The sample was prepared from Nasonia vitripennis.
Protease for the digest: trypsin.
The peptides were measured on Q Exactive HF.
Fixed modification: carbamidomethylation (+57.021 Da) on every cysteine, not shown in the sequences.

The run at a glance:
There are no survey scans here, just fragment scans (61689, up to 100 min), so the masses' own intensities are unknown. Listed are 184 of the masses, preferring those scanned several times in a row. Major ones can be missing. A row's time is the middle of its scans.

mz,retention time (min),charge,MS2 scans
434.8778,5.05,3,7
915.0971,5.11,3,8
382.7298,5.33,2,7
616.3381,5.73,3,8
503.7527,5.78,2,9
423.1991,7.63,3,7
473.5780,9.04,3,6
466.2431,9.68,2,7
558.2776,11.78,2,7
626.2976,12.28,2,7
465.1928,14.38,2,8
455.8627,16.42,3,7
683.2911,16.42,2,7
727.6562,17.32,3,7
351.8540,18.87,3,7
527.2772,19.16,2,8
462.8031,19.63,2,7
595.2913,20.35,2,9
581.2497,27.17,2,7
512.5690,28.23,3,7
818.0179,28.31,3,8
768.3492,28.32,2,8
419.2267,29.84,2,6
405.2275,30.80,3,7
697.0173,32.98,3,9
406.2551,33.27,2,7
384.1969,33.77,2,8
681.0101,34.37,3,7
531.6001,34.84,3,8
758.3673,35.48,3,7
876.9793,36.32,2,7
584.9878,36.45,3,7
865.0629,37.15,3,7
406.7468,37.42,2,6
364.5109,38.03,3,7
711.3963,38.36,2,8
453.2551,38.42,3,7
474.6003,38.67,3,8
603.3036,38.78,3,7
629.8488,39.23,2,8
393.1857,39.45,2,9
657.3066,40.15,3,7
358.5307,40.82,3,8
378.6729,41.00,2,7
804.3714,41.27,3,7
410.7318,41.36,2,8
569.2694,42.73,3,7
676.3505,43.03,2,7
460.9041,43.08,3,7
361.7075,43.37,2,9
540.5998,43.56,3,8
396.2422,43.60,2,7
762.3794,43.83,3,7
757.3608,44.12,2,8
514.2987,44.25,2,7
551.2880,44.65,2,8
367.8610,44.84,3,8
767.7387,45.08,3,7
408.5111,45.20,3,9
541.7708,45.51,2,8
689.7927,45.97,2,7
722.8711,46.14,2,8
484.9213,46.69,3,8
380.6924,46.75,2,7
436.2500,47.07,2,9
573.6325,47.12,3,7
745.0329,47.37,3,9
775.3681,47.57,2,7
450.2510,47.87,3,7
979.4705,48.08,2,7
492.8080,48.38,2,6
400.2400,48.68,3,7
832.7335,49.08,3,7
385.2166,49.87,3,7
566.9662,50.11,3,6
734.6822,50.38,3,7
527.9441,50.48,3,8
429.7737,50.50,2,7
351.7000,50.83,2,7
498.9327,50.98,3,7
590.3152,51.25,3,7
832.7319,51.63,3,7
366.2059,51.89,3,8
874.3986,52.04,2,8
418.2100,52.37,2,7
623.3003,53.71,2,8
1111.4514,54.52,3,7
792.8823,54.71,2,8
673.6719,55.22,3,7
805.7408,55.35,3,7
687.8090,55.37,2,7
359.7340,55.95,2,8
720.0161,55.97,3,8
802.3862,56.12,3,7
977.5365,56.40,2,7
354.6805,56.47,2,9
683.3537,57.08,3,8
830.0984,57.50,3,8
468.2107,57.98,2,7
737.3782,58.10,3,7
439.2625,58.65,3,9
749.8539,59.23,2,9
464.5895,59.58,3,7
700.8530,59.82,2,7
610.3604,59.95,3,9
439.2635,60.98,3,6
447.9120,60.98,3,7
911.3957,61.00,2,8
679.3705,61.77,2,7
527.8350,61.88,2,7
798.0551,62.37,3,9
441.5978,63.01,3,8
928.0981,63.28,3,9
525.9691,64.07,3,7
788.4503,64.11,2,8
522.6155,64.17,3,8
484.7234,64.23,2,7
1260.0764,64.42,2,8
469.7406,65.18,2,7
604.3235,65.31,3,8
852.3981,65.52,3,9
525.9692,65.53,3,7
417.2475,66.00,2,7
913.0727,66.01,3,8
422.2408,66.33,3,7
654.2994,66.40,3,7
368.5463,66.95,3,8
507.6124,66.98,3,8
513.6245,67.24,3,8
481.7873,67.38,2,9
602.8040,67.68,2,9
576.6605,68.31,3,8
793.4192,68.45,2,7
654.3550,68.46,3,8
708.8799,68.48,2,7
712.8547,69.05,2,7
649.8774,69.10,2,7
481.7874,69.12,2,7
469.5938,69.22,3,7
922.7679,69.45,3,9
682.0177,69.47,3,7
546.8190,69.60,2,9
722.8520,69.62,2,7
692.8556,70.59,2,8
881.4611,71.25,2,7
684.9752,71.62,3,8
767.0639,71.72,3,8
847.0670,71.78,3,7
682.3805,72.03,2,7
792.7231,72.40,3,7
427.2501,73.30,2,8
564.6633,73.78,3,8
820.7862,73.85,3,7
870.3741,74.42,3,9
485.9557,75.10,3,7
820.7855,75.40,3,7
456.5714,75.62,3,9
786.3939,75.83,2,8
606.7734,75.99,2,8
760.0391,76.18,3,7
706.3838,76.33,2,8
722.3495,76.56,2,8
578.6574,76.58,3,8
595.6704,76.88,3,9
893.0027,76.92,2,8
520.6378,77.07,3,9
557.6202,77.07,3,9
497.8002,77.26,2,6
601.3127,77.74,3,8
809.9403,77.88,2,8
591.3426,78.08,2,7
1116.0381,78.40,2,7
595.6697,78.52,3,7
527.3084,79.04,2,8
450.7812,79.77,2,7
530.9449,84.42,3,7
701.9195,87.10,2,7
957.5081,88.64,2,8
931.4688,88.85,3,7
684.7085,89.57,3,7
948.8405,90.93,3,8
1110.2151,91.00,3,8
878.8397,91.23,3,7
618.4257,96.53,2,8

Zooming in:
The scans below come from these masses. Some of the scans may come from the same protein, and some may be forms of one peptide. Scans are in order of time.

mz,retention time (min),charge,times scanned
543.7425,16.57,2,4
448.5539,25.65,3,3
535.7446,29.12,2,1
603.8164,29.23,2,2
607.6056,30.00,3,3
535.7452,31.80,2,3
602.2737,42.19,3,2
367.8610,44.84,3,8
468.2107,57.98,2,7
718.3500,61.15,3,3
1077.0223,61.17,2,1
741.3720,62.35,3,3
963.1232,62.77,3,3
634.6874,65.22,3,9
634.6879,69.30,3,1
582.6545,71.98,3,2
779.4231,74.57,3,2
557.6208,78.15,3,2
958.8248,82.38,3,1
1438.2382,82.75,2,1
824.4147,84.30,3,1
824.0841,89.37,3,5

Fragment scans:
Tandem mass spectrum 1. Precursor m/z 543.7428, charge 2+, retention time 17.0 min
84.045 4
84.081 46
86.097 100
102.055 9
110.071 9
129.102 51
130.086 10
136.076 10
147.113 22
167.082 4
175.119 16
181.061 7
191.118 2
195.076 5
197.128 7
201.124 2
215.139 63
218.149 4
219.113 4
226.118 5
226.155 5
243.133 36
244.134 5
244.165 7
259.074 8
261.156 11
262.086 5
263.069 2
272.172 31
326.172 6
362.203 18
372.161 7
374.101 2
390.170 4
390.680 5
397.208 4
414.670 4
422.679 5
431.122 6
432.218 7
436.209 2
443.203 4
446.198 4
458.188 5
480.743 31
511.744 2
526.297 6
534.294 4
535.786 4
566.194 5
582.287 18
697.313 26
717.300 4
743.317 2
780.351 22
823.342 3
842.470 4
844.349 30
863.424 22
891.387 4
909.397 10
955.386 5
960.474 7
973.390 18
ID: IEM[Oxidation]DGYTNK (high)
Protein: Uncharacterized protein (100118565, A0A7M6UW47)
Annotated peaks:
147.113: y1
261.156: y2
362.203: y3
582.287: y5
697.313: y6
844.349: y7
422.679: y7++
973.390: y8
243.133: b2
390.170: b3
129.102: y1-H2O
130.086: y1-NH3
780.351: y7-CH4SO
390.680: y7-CH4SO++
909.397: y8-CH4SO
955.386: y8-H2O
326.172: b3-CH4SO
372.161: b3-H2O
215.139: a2
511.744: precursor-CH4SO++
263.069: internal M[Oxidation]D
84.045: imm. E-H2O
84.081: imm. K-NH3
86.097: imm. L/I
102.055: imm. E
136.076: imm. Y

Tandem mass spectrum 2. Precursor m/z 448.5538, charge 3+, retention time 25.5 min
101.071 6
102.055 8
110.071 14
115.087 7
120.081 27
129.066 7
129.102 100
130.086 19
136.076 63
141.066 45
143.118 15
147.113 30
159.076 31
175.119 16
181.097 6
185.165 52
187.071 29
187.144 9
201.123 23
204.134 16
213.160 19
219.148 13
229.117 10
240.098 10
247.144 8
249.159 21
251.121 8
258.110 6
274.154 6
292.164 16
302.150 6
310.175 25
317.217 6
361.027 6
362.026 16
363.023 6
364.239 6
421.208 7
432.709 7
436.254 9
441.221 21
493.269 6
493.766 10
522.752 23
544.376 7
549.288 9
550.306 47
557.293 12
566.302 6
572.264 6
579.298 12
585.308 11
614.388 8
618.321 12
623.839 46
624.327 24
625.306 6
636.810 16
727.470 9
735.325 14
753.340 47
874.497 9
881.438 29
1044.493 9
ID: ADLYKEGQEYK (high)
Protein: Uncharacterized protein (100118565, A0A7M6UW47)
Annotated peaks:
147.113: y1
310.175: y2
753.340: y6
881.438: y7
441.221: y7++
1044.493: y8
522.752: y8++
579.298: y9++
636.810: y10++
187.071: b2
129.102: y1-H2O
130.086: y1-NH3
292.164: y2-H2O
421.208: y3-H2O
735.325: y6-H2O
432.709: y7-NH3++
159.076: a2
101.071: imm. Q
102.055: imm. E
136.076: imm. Y

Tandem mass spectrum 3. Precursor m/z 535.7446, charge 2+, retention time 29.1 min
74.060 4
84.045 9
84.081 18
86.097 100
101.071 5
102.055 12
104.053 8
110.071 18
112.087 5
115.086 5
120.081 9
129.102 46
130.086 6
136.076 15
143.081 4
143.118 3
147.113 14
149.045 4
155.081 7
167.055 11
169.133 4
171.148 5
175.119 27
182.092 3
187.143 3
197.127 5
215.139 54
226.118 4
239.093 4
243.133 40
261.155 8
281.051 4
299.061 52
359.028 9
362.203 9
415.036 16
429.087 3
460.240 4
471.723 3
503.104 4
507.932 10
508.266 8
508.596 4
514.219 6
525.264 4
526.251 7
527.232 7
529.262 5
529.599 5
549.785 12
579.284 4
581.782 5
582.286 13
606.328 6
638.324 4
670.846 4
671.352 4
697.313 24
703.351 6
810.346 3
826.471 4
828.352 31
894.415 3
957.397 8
Against scan 1, this peptide measures about 16.00 Da lighter. Recurring here: scan 1's b2, y1, y2, y3, y5 and y6. Moved by the same mass: scan 1's y7 to 828.352, y8 to 957.397.
ID: IEMDGYTNK (high)
Protein: Uncharacterized protein (100118565, A0A7M6UW47)
Annotated peaks:
147.113: y1
261.155: y2
362.203: y3
525.264: y4
582.286: y5
697.313: y6
828.352: y7
957.397: y8
243.133: b2
129.102: y1-H2O
130.086: y1-NH3
215.139: a2
527.232: precursor-NH3++
74.060: imm. T
84.045: imm. E-H2O
84.081: imm. K-NH3
86.097: imm. L/I
102.055: imm. E
104.053: imm. M
136.076: imm. Y

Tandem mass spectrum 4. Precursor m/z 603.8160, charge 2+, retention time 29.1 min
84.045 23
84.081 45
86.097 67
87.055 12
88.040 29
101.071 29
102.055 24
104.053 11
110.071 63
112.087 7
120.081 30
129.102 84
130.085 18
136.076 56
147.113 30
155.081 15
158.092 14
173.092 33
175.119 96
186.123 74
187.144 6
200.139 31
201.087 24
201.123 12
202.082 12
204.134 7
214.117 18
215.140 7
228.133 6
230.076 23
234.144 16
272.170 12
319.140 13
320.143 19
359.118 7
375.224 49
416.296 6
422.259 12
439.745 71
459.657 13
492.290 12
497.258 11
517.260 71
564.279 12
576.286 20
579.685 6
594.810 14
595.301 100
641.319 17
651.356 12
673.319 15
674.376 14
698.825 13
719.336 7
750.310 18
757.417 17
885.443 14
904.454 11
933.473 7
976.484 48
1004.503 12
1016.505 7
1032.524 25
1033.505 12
ID: NVDETRAVFR (high)
Protein: Uncharacterized protein (100118565, A0A7M6UW47)
Annotated peaks:
175.119: y1
492.290: y4
375.224: y6++
439.745: y7++
497.258: y8++
214.117: b2
885.443: b8
158.092: y1-NH3
976.484: y8-NH3
87.055: a1
186.123: a2
594.810: precursor-H2O++
595.301: precursor-NH3++
84.045: imm. E-H2O
88.040: imm. D
102.055: imm. E
112.087: imm. R-NH3
120.081: imm. F

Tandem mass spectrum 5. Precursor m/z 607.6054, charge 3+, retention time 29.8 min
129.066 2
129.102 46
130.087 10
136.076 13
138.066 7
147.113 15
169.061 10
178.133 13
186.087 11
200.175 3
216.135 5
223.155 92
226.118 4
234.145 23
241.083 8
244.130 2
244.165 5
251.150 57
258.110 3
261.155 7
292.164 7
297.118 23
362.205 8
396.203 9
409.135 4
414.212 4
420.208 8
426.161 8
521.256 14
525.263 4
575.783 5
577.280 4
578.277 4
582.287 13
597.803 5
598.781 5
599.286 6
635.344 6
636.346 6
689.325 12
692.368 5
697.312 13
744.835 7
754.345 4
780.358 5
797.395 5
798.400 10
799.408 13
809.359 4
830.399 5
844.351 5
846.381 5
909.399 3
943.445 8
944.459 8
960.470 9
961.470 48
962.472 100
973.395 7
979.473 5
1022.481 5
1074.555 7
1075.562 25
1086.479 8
Relative to scan 1, the neutral mass is about 734.32 Da heavier. The peaks in common include that scan's y1, y2, y3, y5, y6, y7 and y8.
ID: EGQEYKIEM[Oxidation]DGYTNK (high)
Protein: Uncharacterized protein (100118565, A0A7M6UW47)
Annotated peaks:
147.113: y1
261.155: y2
362.205: y3
525.263: y4
582.287: y5
697.312: y6
844.351: y7
973.395: y8
1086.479: y9
689.325: y11++
846.381: y14++
129.102: y1-H2O
130.087: y1-NH3
244.130: y2-NH3
909.399: y8-CH4SO
1022.481: y9-CH4SO
598.781: y10-H2O++
744.835: y12-H2O++
809.359: y13-NH3++
169.061: b2-H2O
297.118: b3-H2O
426.161: b4-H2O
830.399: b7-H2O
136.076: imm. Y
599.286: y10-H2O++ isotope

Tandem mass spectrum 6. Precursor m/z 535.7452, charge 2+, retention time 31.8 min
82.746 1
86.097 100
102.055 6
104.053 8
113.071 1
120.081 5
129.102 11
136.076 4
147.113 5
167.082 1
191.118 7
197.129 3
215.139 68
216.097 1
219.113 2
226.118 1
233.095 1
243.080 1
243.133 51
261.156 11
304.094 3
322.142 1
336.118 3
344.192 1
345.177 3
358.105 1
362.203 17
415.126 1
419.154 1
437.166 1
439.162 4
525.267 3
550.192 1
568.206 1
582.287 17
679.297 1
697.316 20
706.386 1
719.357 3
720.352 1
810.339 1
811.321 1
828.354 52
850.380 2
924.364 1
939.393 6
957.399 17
Same precursor as scan 3, but 3 min later. Recurring here: that scan's y1, y2, y3, y4, y5, y6, y7 and y8.
ID: IEMDGYTNK (high)
Protein: Uncharacterized protein (100118565, A0A7M6UW47)
Annotated peaks:
147.113: y1
261.156: y2
362.203: y3
525.267: y4
582.287: y5
697.316: y6
828.354: y7
957.399: y8
243.133: b2
810.339: b7
129.102: y1-H2O
344.192: y3-H2O
345.177: y3-NH3
679.297: y6-H2O
811.321: y7-NH3
939.393: y8-H2O
215.139: a2
216.097: internal TN
304.094: internal MDG
322.142: internal GYT
336.118: internal DGY
437.166: internal DGYT
86.097: imm. L/I
102.055: imm. E
104.053: imm. M
136.076: imm. Y

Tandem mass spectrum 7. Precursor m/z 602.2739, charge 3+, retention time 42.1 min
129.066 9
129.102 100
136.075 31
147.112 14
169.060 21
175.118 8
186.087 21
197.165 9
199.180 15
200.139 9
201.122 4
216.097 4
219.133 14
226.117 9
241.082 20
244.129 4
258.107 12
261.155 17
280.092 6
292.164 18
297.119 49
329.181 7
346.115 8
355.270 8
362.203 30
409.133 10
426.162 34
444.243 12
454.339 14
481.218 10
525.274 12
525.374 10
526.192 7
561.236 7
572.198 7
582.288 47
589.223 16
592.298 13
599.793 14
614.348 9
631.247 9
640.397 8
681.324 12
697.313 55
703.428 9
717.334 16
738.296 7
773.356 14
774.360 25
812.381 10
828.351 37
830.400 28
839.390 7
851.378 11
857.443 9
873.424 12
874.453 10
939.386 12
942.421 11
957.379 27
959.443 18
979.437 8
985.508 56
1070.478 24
Compared with scan 5, this peptide measures about 15.99 Da lighter. The peaks in common include that scan's y1, y2, y3, y5 and y6. Shifted by that mass, divided by the ion's charge: that scan's y7 to 828.351, y9 to 1070.478, y11++ to 681.324.
ID: EGQEYKIEMDGYTNK (high)
Protein: Uncharacterized protein (100118565, A0A7M6UW47)
Annotated peaks:
147.112: y1
261.155: y2
362.203: y3
582.288: y5
697.313: y6
828.351: y7
1070.478: y9
599.793: y10++
681.324: y11++
129.102: y1-H2O
244.129: y2-NH3
939.386: y8-H2O
169.060: b2-H2O
297.119: b3-H2O
426.162: b4-H2O
589.223: b5-H2O
830.400: b7-H2O
959.443: b8-H2O
186.087: internal GQ
216.097: internal TN
258.107: internal QE
292.164: internal YK
136.075: imm. Y
Probable co-eluting peptide: KIIVADCGQLS (2+), giving y2 219.133, b3 355.270, b4 454.339, b5 525.374, b6 640.397, b9 985.508

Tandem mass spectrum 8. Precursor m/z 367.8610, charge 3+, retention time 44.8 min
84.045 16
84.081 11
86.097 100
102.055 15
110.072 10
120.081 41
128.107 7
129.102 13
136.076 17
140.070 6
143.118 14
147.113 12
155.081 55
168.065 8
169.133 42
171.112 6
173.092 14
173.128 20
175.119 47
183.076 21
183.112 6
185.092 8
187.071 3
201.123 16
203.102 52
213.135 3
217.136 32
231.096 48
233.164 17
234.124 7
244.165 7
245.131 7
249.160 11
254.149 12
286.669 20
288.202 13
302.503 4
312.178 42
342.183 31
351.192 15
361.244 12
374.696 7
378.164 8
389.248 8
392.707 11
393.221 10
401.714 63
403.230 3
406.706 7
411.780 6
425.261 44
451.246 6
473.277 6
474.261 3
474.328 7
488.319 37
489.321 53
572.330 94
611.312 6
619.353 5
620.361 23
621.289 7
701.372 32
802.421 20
ID: EAVTEFLHR (high)
Protein: Uncharacterized protein (100118565, A0A7M6UW47)
Annotated peaks:
175.119: y1
312.178: y2
425.261: y3
213.135: y3++
572.330: y4
286.669: y4++
701.372: y5
351.192: y5++
802.421: y6
401.714: y6++
451.246: y7++
342.183: y5-H2O++
392.707: y6-H2O++
183.076: b2-H2O
102.055: a1
173.092: a2
143.118: internal AV-CO
171.112: internal AV
173.128: internal VT-CO
183.112: internal VT-H2O
201.123: internal VT
203.102: internal TE-CO
231.096: internal TE
378.164: internal TEF
84.045: imm. E-H2O
86.097: imm. L/I
110.072: imm. H
120.081: imm. F

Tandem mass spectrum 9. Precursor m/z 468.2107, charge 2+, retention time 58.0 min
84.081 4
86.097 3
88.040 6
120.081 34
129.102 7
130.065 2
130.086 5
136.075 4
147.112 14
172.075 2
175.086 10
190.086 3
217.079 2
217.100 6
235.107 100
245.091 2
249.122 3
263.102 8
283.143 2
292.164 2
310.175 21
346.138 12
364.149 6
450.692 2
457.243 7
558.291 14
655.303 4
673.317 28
ID: DFDTFYK (high)
Protein: Uncharacterized protein (100118565, A0A7M6UW47)
Annotated peaks:
147.112: y1
310.175: y2
457.243: y3
558.291: y4
673.317: y5
263.102: b2
129.102: y1-H2O
130.086: y1-NH3
292.164: y2-H2O
655.303: y5-H2O
245.091: b2-H2O
88.040: a1
235.107: a2
249.122: internal TF
346.138: internal FDT-H2O
364.149: internal FDT
84.081: imm. K-NH3
120.081: imm. F
136.075: imm. Y

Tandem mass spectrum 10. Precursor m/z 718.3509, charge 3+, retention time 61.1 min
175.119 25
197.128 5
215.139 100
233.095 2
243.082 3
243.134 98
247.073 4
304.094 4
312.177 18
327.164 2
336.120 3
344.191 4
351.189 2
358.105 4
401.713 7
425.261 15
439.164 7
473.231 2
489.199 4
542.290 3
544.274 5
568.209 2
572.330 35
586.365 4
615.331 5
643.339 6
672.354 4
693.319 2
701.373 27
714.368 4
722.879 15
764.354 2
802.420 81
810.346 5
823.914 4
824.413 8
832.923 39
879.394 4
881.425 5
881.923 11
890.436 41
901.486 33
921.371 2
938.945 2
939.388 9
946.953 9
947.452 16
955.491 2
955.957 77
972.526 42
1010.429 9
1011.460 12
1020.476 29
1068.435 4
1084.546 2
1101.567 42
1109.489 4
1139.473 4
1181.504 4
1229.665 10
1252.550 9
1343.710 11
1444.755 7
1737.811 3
Against scan 8, the neutral mass is about 1051.47 Da heavier. The peaks in common include scan 8's y1, y2, y3, y4, y5, y5++, y6 and y6++.
ID: IEMDGYTNKEAVTEFLHR (high)
Protein: Uncharacterized protein (100118565, A0A7M6UW47)
Annotated peaks:
175.119: y1
312.177: y2
425.261: y3
572.330: y4
701.373: y5
351.189: y5++
802.420: y6
401.713: y6++
901.486: y7
972.526: y8
1101.567: y9
1229.665: y10
615.331: y10++
1343.710: y11
672.354: y11++
1444.755: y12
722.879: y12++
832.923: y14++
890.436: y15++
955.957: y16++
1020.476: y17++
243.134: b2
489.199: b4
1181.504: b10
1252.550: b11
955.491: y8-NH3
1084.546: y9-NH3
714.368: y12-NH3++
823.914: y14-H2O++
824.413: y14-NH3++
881.425: y15-H2O++
881.923: y15-NH3++
946.953: y16-H2O++
215.139: a2
247.073: internal MD
304.094: internal MDG
336.120: internal DGY
344.191: internal TNK
947.452: y16-H2O++ isotope

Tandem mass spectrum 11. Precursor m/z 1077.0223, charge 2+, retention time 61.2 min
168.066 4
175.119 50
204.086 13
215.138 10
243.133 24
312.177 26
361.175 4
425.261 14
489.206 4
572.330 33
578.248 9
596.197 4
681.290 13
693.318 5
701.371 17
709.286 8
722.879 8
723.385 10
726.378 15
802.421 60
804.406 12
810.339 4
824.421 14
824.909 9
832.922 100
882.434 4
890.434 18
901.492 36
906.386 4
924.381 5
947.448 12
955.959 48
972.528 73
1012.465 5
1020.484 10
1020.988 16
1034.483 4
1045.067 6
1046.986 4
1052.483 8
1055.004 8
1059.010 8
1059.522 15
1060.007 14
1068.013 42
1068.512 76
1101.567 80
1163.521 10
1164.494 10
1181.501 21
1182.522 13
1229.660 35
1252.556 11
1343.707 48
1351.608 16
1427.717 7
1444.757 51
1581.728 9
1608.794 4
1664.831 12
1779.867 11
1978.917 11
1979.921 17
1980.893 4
Same neutral mass as scan 10, at another charge and at about the same time. The peaks in common include scan 10's y10, y11, y12, y12++, y14++, y15++, y16++ and y17++.
ID: IEMDGYTNKEAVTEFLHR (high)
Protein: Uncharacterized protein (100118565, A0A7M6UW47)
Annotated peaks:
175.119: y1
312.177: y2
425.261: y3
572.330: y4
701.371: y5
802.421: y6
901.492: y7
972.528: y8
1101.567: y9
1229.660: y10
1343.707: y11
1444.757: y12
722.879: y12++
804.406: y13++
1664.831: y14
832.922: y14++
1779.867: y15
890.434: y15++
955.959: y16++
1020.484: y17++
243.133: b2
489.206: b4
709.286: b6
810.339: b7
924.381: b8
1052.483: b9
1181.501: b10
1252.556: b11
1351.608: b12
1581.728: b14
1978.917: b17
1427.717: y12-NH3
824.421: y14-NH3++
947.448: y16-NH3++
1163.521: b10-H2O
1164.494: b10-NH3
215.138: a2
681.290: a6
1068.013: precursor-H2O++
1068.512: precursor-NH3++
723.385: y12++ isotope
1020.988: y17++ isotope
1979.921: b17 isotope

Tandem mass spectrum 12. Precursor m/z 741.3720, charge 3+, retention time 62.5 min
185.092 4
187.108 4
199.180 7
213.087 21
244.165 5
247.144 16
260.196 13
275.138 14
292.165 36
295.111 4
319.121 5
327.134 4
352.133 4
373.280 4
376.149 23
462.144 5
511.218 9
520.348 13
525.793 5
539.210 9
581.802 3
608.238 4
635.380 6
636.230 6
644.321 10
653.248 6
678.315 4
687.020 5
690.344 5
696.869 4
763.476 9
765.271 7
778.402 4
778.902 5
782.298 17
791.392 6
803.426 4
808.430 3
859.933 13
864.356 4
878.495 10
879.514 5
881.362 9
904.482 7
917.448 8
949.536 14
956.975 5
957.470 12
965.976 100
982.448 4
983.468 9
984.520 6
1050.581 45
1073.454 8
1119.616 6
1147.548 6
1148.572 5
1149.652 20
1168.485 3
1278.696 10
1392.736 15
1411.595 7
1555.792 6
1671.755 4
ID: YKPDYYNEVTADKDFLLK (high)
Protein: Uncharacterized protein (100118565, A0A7M6UW47)
Annotated peaks:
260.196: y2
373.280: y3
520.348: y4
635.380: y5
763.476: y6
878.495: y7
949.536: y8
1050.581: y9
525.793: y9++
1149.652: y10
1278.696: y11
1392.736: y12
696.869: y12++
1555.792: y13
778.402: y13++
859.933: y14++
917.448: y15++
965.976: y16++
644.321: y16+++
687.020: y17+++
292.165: b2
1073.454: b8
956.975: y16-H2O++
957.470: y16-NH3++
275.138: b2-NH3
185.092: internal PD-CO
213.087: internal PD
327.134: internal YY
376.149: internal PDY
539.210: internal PDYY
782.298: internal PDYYNE
778.902: y13++ isotope

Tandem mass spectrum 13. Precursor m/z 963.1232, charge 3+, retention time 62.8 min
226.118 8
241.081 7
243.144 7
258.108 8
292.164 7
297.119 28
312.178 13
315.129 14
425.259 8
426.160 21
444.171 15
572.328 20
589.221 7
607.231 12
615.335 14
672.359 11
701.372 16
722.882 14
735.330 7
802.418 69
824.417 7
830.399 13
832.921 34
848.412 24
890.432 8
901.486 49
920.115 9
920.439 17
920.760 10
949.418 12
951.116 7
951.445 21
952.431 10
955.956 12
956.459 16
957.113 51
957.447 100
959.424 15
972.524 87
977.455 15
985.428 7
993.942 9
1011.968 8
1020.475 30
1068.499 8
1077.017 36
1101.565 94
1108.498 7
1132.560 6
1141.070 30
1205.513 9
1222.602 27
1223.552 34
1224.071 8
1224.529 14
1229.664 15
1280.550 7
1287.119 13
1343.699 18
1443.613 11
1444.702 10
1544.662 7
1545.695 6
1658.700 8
Relative to scan 10, the neutral mass is about 734.32 Da heavier. Shared peaks include that scan's y10++, y11, y11++, y12++, y14++, y15++, y16++ and y17++. Moved by the same mass: that scan's b2 to 977.455 (b8 here).
ID: EGQEYKIEMDGYTNKEAVTEFLHR (high)
Protein: Uncharacterized protein (100118565, A0A7M6UW47)
Annotated peaks:
312.178: y2
425.259: y3
572.328: y4
701.372: y5
802.418: y6
901.486: y7
972.524: y8
1101.565: y9
1229.664: y10
615.335: y10++
1343.699: y11
672.359: y11++
722.882: y12++
832.921: y14++
890.432: y15++
955.956: y16++
1020.475: y17++
1077.017: y18++
1141.070: y19++
1222.602: y20++
1287.119: y21++
315.129: b3
444.171: b4
607.231: b5
735.330: b6
848.412: b7
977.455: b8
1108.498: b9
1280.550: b11
1443.613: b12
1544.662: b13
1658.700: b14
993.942: b17++
824.417: y14-NH3++
1011.968: y17-NH3++
1068.499: y18-NH3++
1132.560: y19-NH3++
297.119: b3-H2O
426.160: b4-H2O
589.221: b5-H2O
830.399: b7-H2O
1205.513: b10-H2O
949.418: b16-H2O++
985.428: b17-NH3++
1223.552: b21-NH3++
957.113: precursor-H2O+++
957.447: precursor-NH3+++
243.144: internal NK
258.108: internal QE
292.164: internal YK
956.459: y16++ isotope

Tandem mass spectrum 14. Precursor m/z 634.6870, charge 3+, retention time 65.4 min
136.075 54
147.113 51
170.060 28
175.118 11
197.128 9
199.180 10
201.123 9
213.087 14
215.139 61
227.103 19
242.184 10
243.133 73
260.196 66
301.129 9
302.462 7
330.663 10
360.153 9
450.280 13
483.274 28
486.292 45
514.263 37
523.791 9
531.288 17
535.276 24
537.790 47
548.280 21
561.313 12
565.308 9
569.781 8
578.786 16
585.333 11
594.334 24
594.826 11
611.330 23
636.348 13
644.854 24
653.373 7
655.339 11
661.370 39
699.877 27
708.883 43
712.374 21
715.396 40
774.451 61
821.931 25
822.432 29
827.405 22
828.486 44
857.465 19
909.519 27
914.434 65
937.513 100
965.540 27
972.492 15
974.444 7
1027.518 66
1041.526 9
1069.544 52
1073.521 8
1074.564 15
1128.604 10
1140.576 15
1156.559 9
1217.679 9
ID: RVYEILYHLTQPEIK (high)
Protein: Uncharacterized protein (100118565, A0A7M6UW47)
Annotated peaks:
147.113: y1
260.196: y2
486.292: y4
715.396: y6
828.486: y7
965.540: y8
483.274: y8++
1128.604: y9
548.280: b4
661.370: b5
774.451: b6
937.513: b7
1074.564: b8
537.790: b8++
594.334: b9++
644.854: b10++
708.883: b11++
821.931: b13++
242.184: y2-H2O
699.877: b11-H2O++
909.519: a7
197.128: internal LT-H2O
215.139: internal LT
227.103: internal PE
243.133: internal EI
301.129: internal YH
136.075: imm. Y
822.432: b13++ isotope

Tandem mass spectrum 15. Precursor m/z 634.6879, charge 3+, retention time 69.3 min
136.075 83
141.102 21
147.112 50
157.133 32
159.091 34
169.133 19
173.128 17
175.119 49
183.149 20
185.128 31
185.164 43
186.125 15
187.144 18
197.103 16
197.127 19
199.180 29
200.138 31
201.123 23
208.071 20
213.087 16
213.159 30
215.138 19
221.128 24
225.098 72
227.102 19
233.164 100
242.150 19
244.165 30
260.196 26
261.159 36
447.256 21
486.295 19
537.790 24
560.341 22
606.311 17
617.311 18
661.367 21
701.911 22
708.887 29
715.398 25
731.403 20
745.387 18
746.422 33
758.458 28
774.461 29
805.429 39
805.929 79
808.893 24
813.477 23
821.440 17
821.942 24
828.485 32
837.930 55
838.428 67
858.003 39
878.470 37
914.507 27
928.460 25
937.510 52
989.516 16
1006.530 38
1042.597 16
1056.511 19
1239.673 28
Same precursor as scan 14, but 4 min later. The peaks in common include scan 14's b8++, b11++, b13++, y1, y2, y4, y6 and y7.
ID: RVYEILYHLTQPEIK (high)
Protein: Uncharacterized protein (100118565, A0A7M6UW47)
Annotated peaks:
147.112: y1
260.196: y2
486.295: y4
715.398: y6
828.485: y7
661.367: b5
774.461: b6
937.510: b7
537.790: b8++
708.887: b11++
821.942: b13++
878.470: b14++
136.075: imm. Y

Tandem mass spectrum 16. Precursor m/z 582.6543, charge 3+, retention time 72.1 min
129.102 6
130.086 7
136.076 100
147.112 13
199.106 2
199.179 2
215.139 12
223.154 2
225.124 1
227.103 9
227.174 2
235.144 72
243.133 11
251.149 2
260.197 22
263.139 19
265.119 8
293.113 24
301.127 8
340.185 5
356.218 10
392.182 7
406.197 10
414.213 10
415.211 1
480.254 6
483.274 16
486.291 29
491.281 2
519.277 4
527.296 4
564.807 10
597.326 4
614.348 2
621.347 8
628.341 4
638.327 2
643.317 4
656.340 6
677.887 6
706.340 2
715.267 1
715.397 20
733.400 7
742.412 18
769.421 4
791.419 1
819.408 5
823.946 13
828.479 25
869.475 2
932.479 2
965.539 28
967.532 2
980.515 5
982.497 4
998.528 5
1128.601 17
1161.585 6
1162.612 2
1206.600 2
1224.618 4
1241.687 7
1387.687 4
Against scan 14, the neutral mass is about 156.10 Da lighter. The peaks in common include scan 14's y1, y2, y4, y6, y7, y8, y8++ and y9. Shifted by that mass: scan 14's b4 to 392.182 (b3 here).
ID: VYEILYHLTQPEIK (high)
Protein: Uncharacterized protein (100118565, A0A7M6UW47)
Annotated peaks:
147.112: y1
260.197: y2
486.291: y4
614.348: y5
715.397: y6
828.479: y7
965.539: y8
483.274: y8++
1128.601: y9
564.807: y9++
1241.687: y10
621.347: y10++
677.887: y11++
742.412: y12++
823.946: y13++
263.139: b2
392.182: b3
129.102: y1-H2O
130.086: y1-NH3
597.326: y5-NH3
733.400: y12-H2O++
791.419: b13-H2O++
235.144: a2
199.106: internal PE-CO
199.179: internal IL-CO
215.139: internal LT
223.154: internal HL-CO
225.124: internal EI-H2O
227.103: internal PE
227.174: internal IL
243.133: internal EI
251.149: internal HL
265.119: internal YE-CO
293.113: internal YE
301.127: internal YH
340.185: internal PEI
356.218: internal EIL
406.197: internal YEI
414.213: internal LYH
480.254: internal HLTQ
519.277: internal YEIL
527.296: internal ILYH
136.076: imm. Y

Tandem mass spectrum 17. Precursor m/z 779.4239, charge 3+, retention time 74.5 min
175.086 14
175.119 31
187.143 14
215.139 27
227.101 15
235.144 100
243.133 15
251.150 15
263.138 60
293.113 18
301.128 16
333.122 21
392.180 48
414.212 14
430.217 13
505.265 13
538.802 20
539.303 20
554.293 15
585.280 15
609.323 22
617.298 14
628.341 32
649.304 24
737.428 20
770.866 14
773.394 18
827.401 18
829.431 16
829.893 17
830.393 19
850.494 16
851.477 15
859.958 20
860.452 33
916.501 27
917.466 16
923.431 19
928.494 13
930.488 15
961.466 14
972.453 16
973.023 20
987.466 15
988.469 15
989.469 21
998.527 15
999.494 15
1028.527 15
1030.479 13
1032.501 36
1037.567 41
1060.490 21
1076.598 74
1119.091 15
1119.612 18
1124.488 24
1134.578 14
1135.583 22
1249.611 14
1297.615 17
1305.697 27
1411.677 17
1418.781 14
Against scan 16, this peptide measures about 590.31 Da heavier. The peaks in common include that scan's b2 and b3. Shifted by that mass, divided by the ion's charge: that scan's y2 to 850.494 (y7 here), y4 to 1076.598 (y9 here), y6 to 1305.697 (y11 here), y7 to 1418.781 (y12 here), y9++ to 859.958 (y14++ here).
ID: VYEILYHLTQPEIKADLYK (high)
Protein: Uncharacterized protein (100118565, A0A7M6UW47)
Annotated peaks:
609.323: y5
850.494: y7
1076.598: y9
538.802: y9++
1305.697: y11
1418.781: y12
859.958: y14++
916.501: y15++
1037.567: y17++
1119.091: y18++
263.138: b2
392.180: b3
505.265: b4
235.144: a2
414.212: internal LYH
539.303: y9++ isotope

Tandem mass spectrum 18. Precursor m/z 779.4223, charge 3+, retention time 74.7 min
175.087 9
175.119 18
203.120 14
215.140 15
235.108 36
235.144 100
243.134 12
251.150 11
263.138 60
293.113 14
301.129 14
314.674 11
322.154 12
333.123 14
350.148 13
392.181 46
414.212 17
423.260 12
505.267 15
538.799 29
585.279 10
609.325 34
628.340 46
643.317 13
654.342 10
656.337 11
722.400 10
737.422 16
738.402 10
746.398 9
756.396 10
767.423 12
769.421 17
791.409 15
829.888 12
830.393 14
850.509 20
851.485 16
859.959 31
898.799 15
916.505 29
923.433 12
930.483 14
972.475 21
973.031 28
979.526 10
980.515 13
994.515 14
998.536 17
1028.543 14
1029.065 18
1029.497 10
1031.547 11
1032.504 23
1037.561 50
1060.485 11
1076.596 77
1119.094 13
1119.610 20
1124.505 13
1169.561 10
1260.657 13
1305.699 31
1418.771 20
The same precursor as scan 17 and at about the same time. The peaks in common include that scan's y9, y9++, y11, y12, y14++, y15++, y17++ and y18++.
ID: VYEILYHLTQPEIKADLYK (high)
Protein: Uncharacterized protein (100118565, A0A7M6UW47)
Annotated peaks:
423.260: y3
609.325: y5
737.422: y6
850.509: y7
1076.596: y9
538.799: y9++
1305.699: y11
1418.771: y12
859.959: y14++
916.505: y15++
973.031: y16++
1037.561: y17++
1119.094: y18++
746.398: y18+++
263.138: b2
392.181: b3
505.267: b4
1031.547: b8
1260.657: b10
769.421: y13-H2O++
1028.543: y17-H2O++
1029.065: y17-NH3++
791.409: b13-H2O++
235.144: a2
215.140: internal LT
243.134: internal EI
251.150: internal HL
293.113: internal YE
301.129: internal YH
414.212: internal LYH
654.342: internal PEIKAD

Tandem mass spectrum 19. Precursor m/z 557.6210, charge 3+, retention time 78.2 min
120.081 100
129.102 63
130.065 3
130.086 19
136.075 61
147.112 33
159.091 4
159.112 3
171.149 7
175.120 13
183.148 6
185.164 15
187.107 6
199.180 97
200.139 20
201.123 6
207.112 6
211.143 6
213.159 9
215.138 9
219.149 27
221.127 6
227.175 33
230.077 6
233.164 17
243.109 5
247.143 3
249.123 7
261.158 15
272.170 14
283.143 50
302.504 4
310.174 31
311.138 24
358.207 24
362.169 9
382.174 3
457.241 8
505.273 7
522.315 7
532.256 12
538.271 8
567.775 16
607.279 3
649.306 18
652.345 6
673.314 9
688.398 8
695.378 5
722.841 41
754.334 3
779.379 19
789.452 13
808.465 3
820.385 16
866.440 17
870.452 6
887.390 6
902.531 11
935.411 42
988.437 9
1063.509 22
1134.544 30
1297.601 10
Relative to scan 9, this peptide measures about 735.43 Da heavier. The peaks in common include scan 9's y1, y2, y3 and y5.
ID: ILFYAKDFDTFYK (high)
Protein: Uncharacterized protein (100118565, A0A7M6UW47)
Annotated peaks:
147.112: y1
310.174: y2
457.241: y3
673.314: y5
820.385: y6
935.411: y7
1063.509: y8
532.256: y8++
1134.544: y9
567.775: y9++
1297.601: y10
649.306: y10++
722.841: y11++
779.379: y12++
227.175: b2
129.102: y1-H2O
130.086: y1-NH3
199.180: a2
200.139: internal AK
221.127: internal TF-CO
233.164: internal LF-CO
249.123: internal TF
261.158: internal LF
283.143: internal FY-CO
311.138: internal FY
382.174: internal FYA
120.081: imm. F
136.075: imm. Y

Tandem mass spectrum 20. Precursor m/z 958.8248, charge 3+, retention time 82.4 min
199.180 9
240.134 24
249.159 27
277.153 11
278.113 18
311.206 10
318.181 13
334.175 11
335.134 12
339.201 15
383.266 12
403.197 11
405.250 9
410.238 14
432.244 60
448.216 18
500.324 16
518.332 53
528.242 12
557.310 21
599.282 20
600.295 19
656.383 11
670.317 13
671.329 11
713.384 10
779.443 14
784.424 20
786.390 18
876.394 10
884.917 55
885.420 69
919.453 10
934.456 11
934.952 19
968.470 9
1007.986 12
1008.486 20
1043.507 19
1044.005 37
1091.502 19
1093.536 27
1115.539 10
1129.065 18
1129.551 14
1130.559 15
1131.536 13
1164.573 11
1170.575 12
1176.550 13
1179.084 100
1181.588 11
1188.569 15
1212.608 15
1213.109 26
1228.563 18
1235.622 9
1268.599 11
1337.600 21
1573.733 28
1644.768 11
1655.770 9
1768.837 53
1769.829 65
ID: YIKLPPLYEIAPHYFYNSELFEK (fairly high)
Protein: Uncharacterized protein (100118565, A0A7M6UW47)
Annotated peaks:
1176.550: y9
670.317: y10++
1573.733: y12
1644.768: y13
1130.559: y18++
1179.084: y19++
1235.622: y20++
277.153: b2
405.250: b3
518.332: b4
934.952: y15-H2O++
1170.575: y19-NH3++
500.324: b4-H2O
249.159: a2
713.384: internal PPLYEI
Probable co-eluting peptide: IGYNPAAVAFVPISGWHGDNMLEPSTK (3+), giving b3 334.175, y4 432.244, b4 448.216, y8 919.453, y10 1091.502, y11 1228.563, y16 1768.837

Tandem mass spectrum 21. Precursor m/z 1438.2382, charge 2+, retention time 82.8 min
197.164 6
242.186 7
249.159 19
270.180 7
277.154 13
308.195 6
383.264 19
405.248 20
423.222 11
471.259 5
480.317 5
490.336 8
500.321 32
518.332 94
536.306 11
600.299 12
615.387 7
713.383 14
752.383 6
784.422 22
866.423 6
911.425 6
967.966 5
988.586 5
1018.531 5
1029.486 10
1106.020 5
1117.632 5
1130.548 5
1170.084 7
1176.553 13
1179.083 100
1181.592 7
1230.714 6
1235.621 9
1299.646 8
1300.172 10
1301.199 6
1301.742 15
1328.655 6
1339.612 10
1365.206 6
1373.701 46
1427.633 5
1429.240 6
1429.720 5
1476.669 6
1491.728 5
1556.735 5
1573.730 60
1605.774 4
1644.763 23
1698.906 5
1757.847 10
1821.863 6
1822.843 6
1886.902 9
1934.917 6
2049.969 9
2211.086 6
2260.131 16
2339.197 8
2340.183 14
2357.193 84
ID: YIKLPPLYEIAPHYFYNSELFEK selected as M+1 (high)
Protein: Uncharacterized protein (100118565, A0A7M6UW47)
Annotated peaks:
423.222: y3
536.306: y4
752.383: y6
866.423: y7
1029.486: y8
1176.553: y9
1339.612: y10
1476.669: y11
1573.730: y12
1644.763: y13
1757.847: y14
1886.902: y15
2049.969: y16
2260.131: y18
1130.548: y18++
1179.083: y19++
1235.621: y20++
1299.646: y21++
277.154: b2
405.248: b3
518.332: b4
615.387: b5
988.586: b8
1117.632: b9
1230.714: b10
1301.742: b11
1698.906: b14
2339.197: b19
1170.084: b19++
1300.172: b21++
500.321: b4-H2O
249.159: a2
490.336: a4
1429.240: precursor-NH3++
242.186: internal IK
308.195: internal LPP
471.259: internal PPLY
600.299: internal PPLYE
713.383: internal PPLYEI
2340.183: b19 isotope

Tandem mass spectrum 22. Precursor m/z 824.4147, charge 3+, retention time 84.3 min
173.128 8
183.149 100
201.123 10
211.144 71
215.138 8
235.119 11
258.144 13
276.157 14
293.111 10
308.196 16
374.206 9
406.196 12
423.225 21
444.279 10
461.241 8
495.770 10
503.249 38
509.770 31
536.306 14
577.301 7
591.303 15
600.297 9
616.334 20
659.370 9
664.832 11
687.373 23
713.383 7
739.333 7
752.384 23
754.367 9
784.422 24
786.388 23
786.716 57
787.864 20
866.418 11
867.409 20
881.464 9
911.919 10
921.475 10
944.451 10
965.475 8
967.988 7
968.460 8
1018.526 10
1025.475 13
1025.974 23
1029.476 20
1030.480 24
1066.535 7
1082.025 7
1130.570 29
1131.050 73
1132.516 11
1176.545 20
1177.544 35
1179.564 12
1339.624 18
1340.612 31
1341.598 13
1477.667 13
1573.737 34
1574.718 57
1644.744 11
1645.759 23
ID: LPPLYEIAPHYFYN[Deamidated]SELFEK (high)
Protein: Uncharacterized protein (100118565, A0A7M6UW47)
Annotated peaks:
276.157: y2
423.225: y3
536.306: y4
752.384: y6
867.409: y7
1030.480: y8
1177.544: y9
1340.612: y10
1477.667: y11
739.333: y11++
1574.718: y12
787.864: y12++
1645.759: y13
944.451: y15++
1025.974: y16++
1131.050: y18++
754.367: y18+++
1179.564: y19++
786.716: y19+++
211.144: b2
308.196: b3
713.383: b6
968.460: b16++
258.144: y2-H2O
406.196: y3-NH3
183.149: a2
235.119: internal PH
293.111: internal YE
374.206: internal PLY
503.249: internal PLYE
616.334: internal PLYEI
687.373: internal PLYEIA

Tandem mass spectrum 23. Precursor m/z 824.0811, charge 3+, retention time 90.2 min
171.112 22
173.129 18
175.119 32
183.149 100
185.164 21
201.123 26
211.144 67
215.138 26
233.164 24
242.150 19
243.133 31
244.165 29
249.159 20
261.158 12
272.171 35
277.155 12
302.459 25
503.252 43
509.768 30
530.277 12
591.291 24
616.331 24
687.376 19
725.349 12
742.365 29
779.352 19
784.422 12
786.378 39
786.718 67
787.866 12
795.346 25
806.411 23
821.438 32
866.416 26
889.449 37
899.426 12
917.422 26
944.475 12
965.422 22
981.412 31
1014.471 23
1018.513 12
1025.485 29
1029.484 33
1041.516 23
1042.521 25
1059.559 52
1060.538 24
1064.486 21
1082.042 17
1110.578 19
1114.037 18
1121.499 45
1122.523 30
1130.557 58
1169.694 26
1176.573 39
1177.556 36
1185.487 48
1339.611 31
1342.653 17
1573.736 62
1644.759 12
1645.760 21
Against scan 22, this peptide measures about 1.00 Da lighter. Shared peaks include that scan's b2. Moved by the same mass: that scan's y7 to 866.416, y8 to 1029.484, y10 to 1339.611, y12 to 1573.736, y13 to 1644.759.
ID: LPPLYEIAPHYFYNSELFEK (fairly high)
Protein: Uncharacterized protein (100118565, A0A7M6UW47)
Annotated peaks:
866.416: y7
1029.484: y8
1176.573: y9
1339.611: y10
1573.736: y12
1644.759: y13
1025.485: y16++
1082.042: y17++
1130.557: y18++
211.144: b2
183.149: a2
503.252: internal PLYE
616.331: internal PLYEI
687.376: internal PLYEIA
1645.760: y13 isotope

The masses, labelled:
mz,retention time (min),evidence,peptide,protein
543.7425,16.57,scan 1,IEM[Oxidation]DGYTNK,Uncharacterized protein (A0A7M6UW47)
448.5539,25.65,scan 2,ADLYKEGQEYK,Uncharacterized protein (A0A7M6UW47)
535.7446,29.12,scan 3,IEMDGYTNK,Uncharacterized protein (A0A7M6UW47)
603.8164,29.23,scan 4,NVDETRAVFR,Uncharacterized protein (A0A7M6UW47)
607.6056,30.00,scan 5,EGQEYKIEM[Oxidation]DGYTNK,Uncharacterized protein (A0A7M6UW47)
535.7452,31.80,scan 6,IEMDGYTNK,Uncharacterized protein (A0A7M6UW47)
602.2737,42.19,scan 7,EGQEYKIEMDGYTNK,Uncharacterized protein (A0A7M6UW47)
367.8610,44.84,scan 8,EAVTEFLHR,Uncharacterized protein (A0A7M6UW47)
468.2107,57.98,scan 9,DFDTFYK,Uncharacterized protein (A0A7M6UW47)
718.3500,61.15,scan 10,IEMDGYTNKEAVTEFLHR,Uncharacterized protein (A0A7M6UW47)
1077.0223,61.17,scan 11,IEMDGYTNKEAVTEFLHR,Uncharacterized protein (A0A7M6UW47)
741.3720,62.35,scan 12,YKPDYYNEVTADKDFLLK,Uncharacterized protein (A0A7M6UW47)
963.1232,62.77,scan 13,EGQEYKIEMDGYTNKEAVTEFLHR,Uncharacterized protein (A0A7M6UW47)
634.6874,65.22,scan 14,RVYEILYHLTQPEIK,Uncharacterized protein (A0A7M6UW47)
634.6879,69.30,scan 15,RVYEILYHLTQPEIK,Uncharacterized protein (A0A7M6UW47)
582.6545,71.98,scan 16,VYEILYHLTQPEIK,Uncharacterized protein (A0A7M6UW47)
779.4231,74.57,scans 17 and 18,VYEILYHLTQPEIKADLYK,Uncharacterized protein (A0A7M6UW47)
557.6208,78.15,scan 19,ILFYAKDFDTFYK,Uncharacterized protein (A0A7M6UW47)
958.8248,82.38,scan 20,YIKLPPLYEIAPHYFYNSELFEK,Uncharacterized protein (A0A7M6UW47)
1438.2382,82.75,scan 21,YIKLPPLYEIAPHYFYNSELFEK selected as M+1,Uncharacterized protein (A0A7M6UW47)
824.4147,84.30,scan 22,LPPLYEIAPHYFYN[Deamidated]SELFEK,Uncharacterized protein (A0A7M6UW47)
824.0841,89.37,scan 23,LPPLYEIAPHYFYNSELFEK,Uncharacterized protein (A0A7M6UW47)

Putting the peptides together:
- Scans 1, 2, 3, 4, 5, 6, 7, 8, 9, 10, 11, 12, 13, 14, 15, 16, 17, 18, 19, 20, 21, 22 and 23: 15 peptides of Uncharacterized protein (100118565, A0A7M6UW47). These scans cover residues 21-38, 41-84, 103-125 and 155-177 of its 683 residues.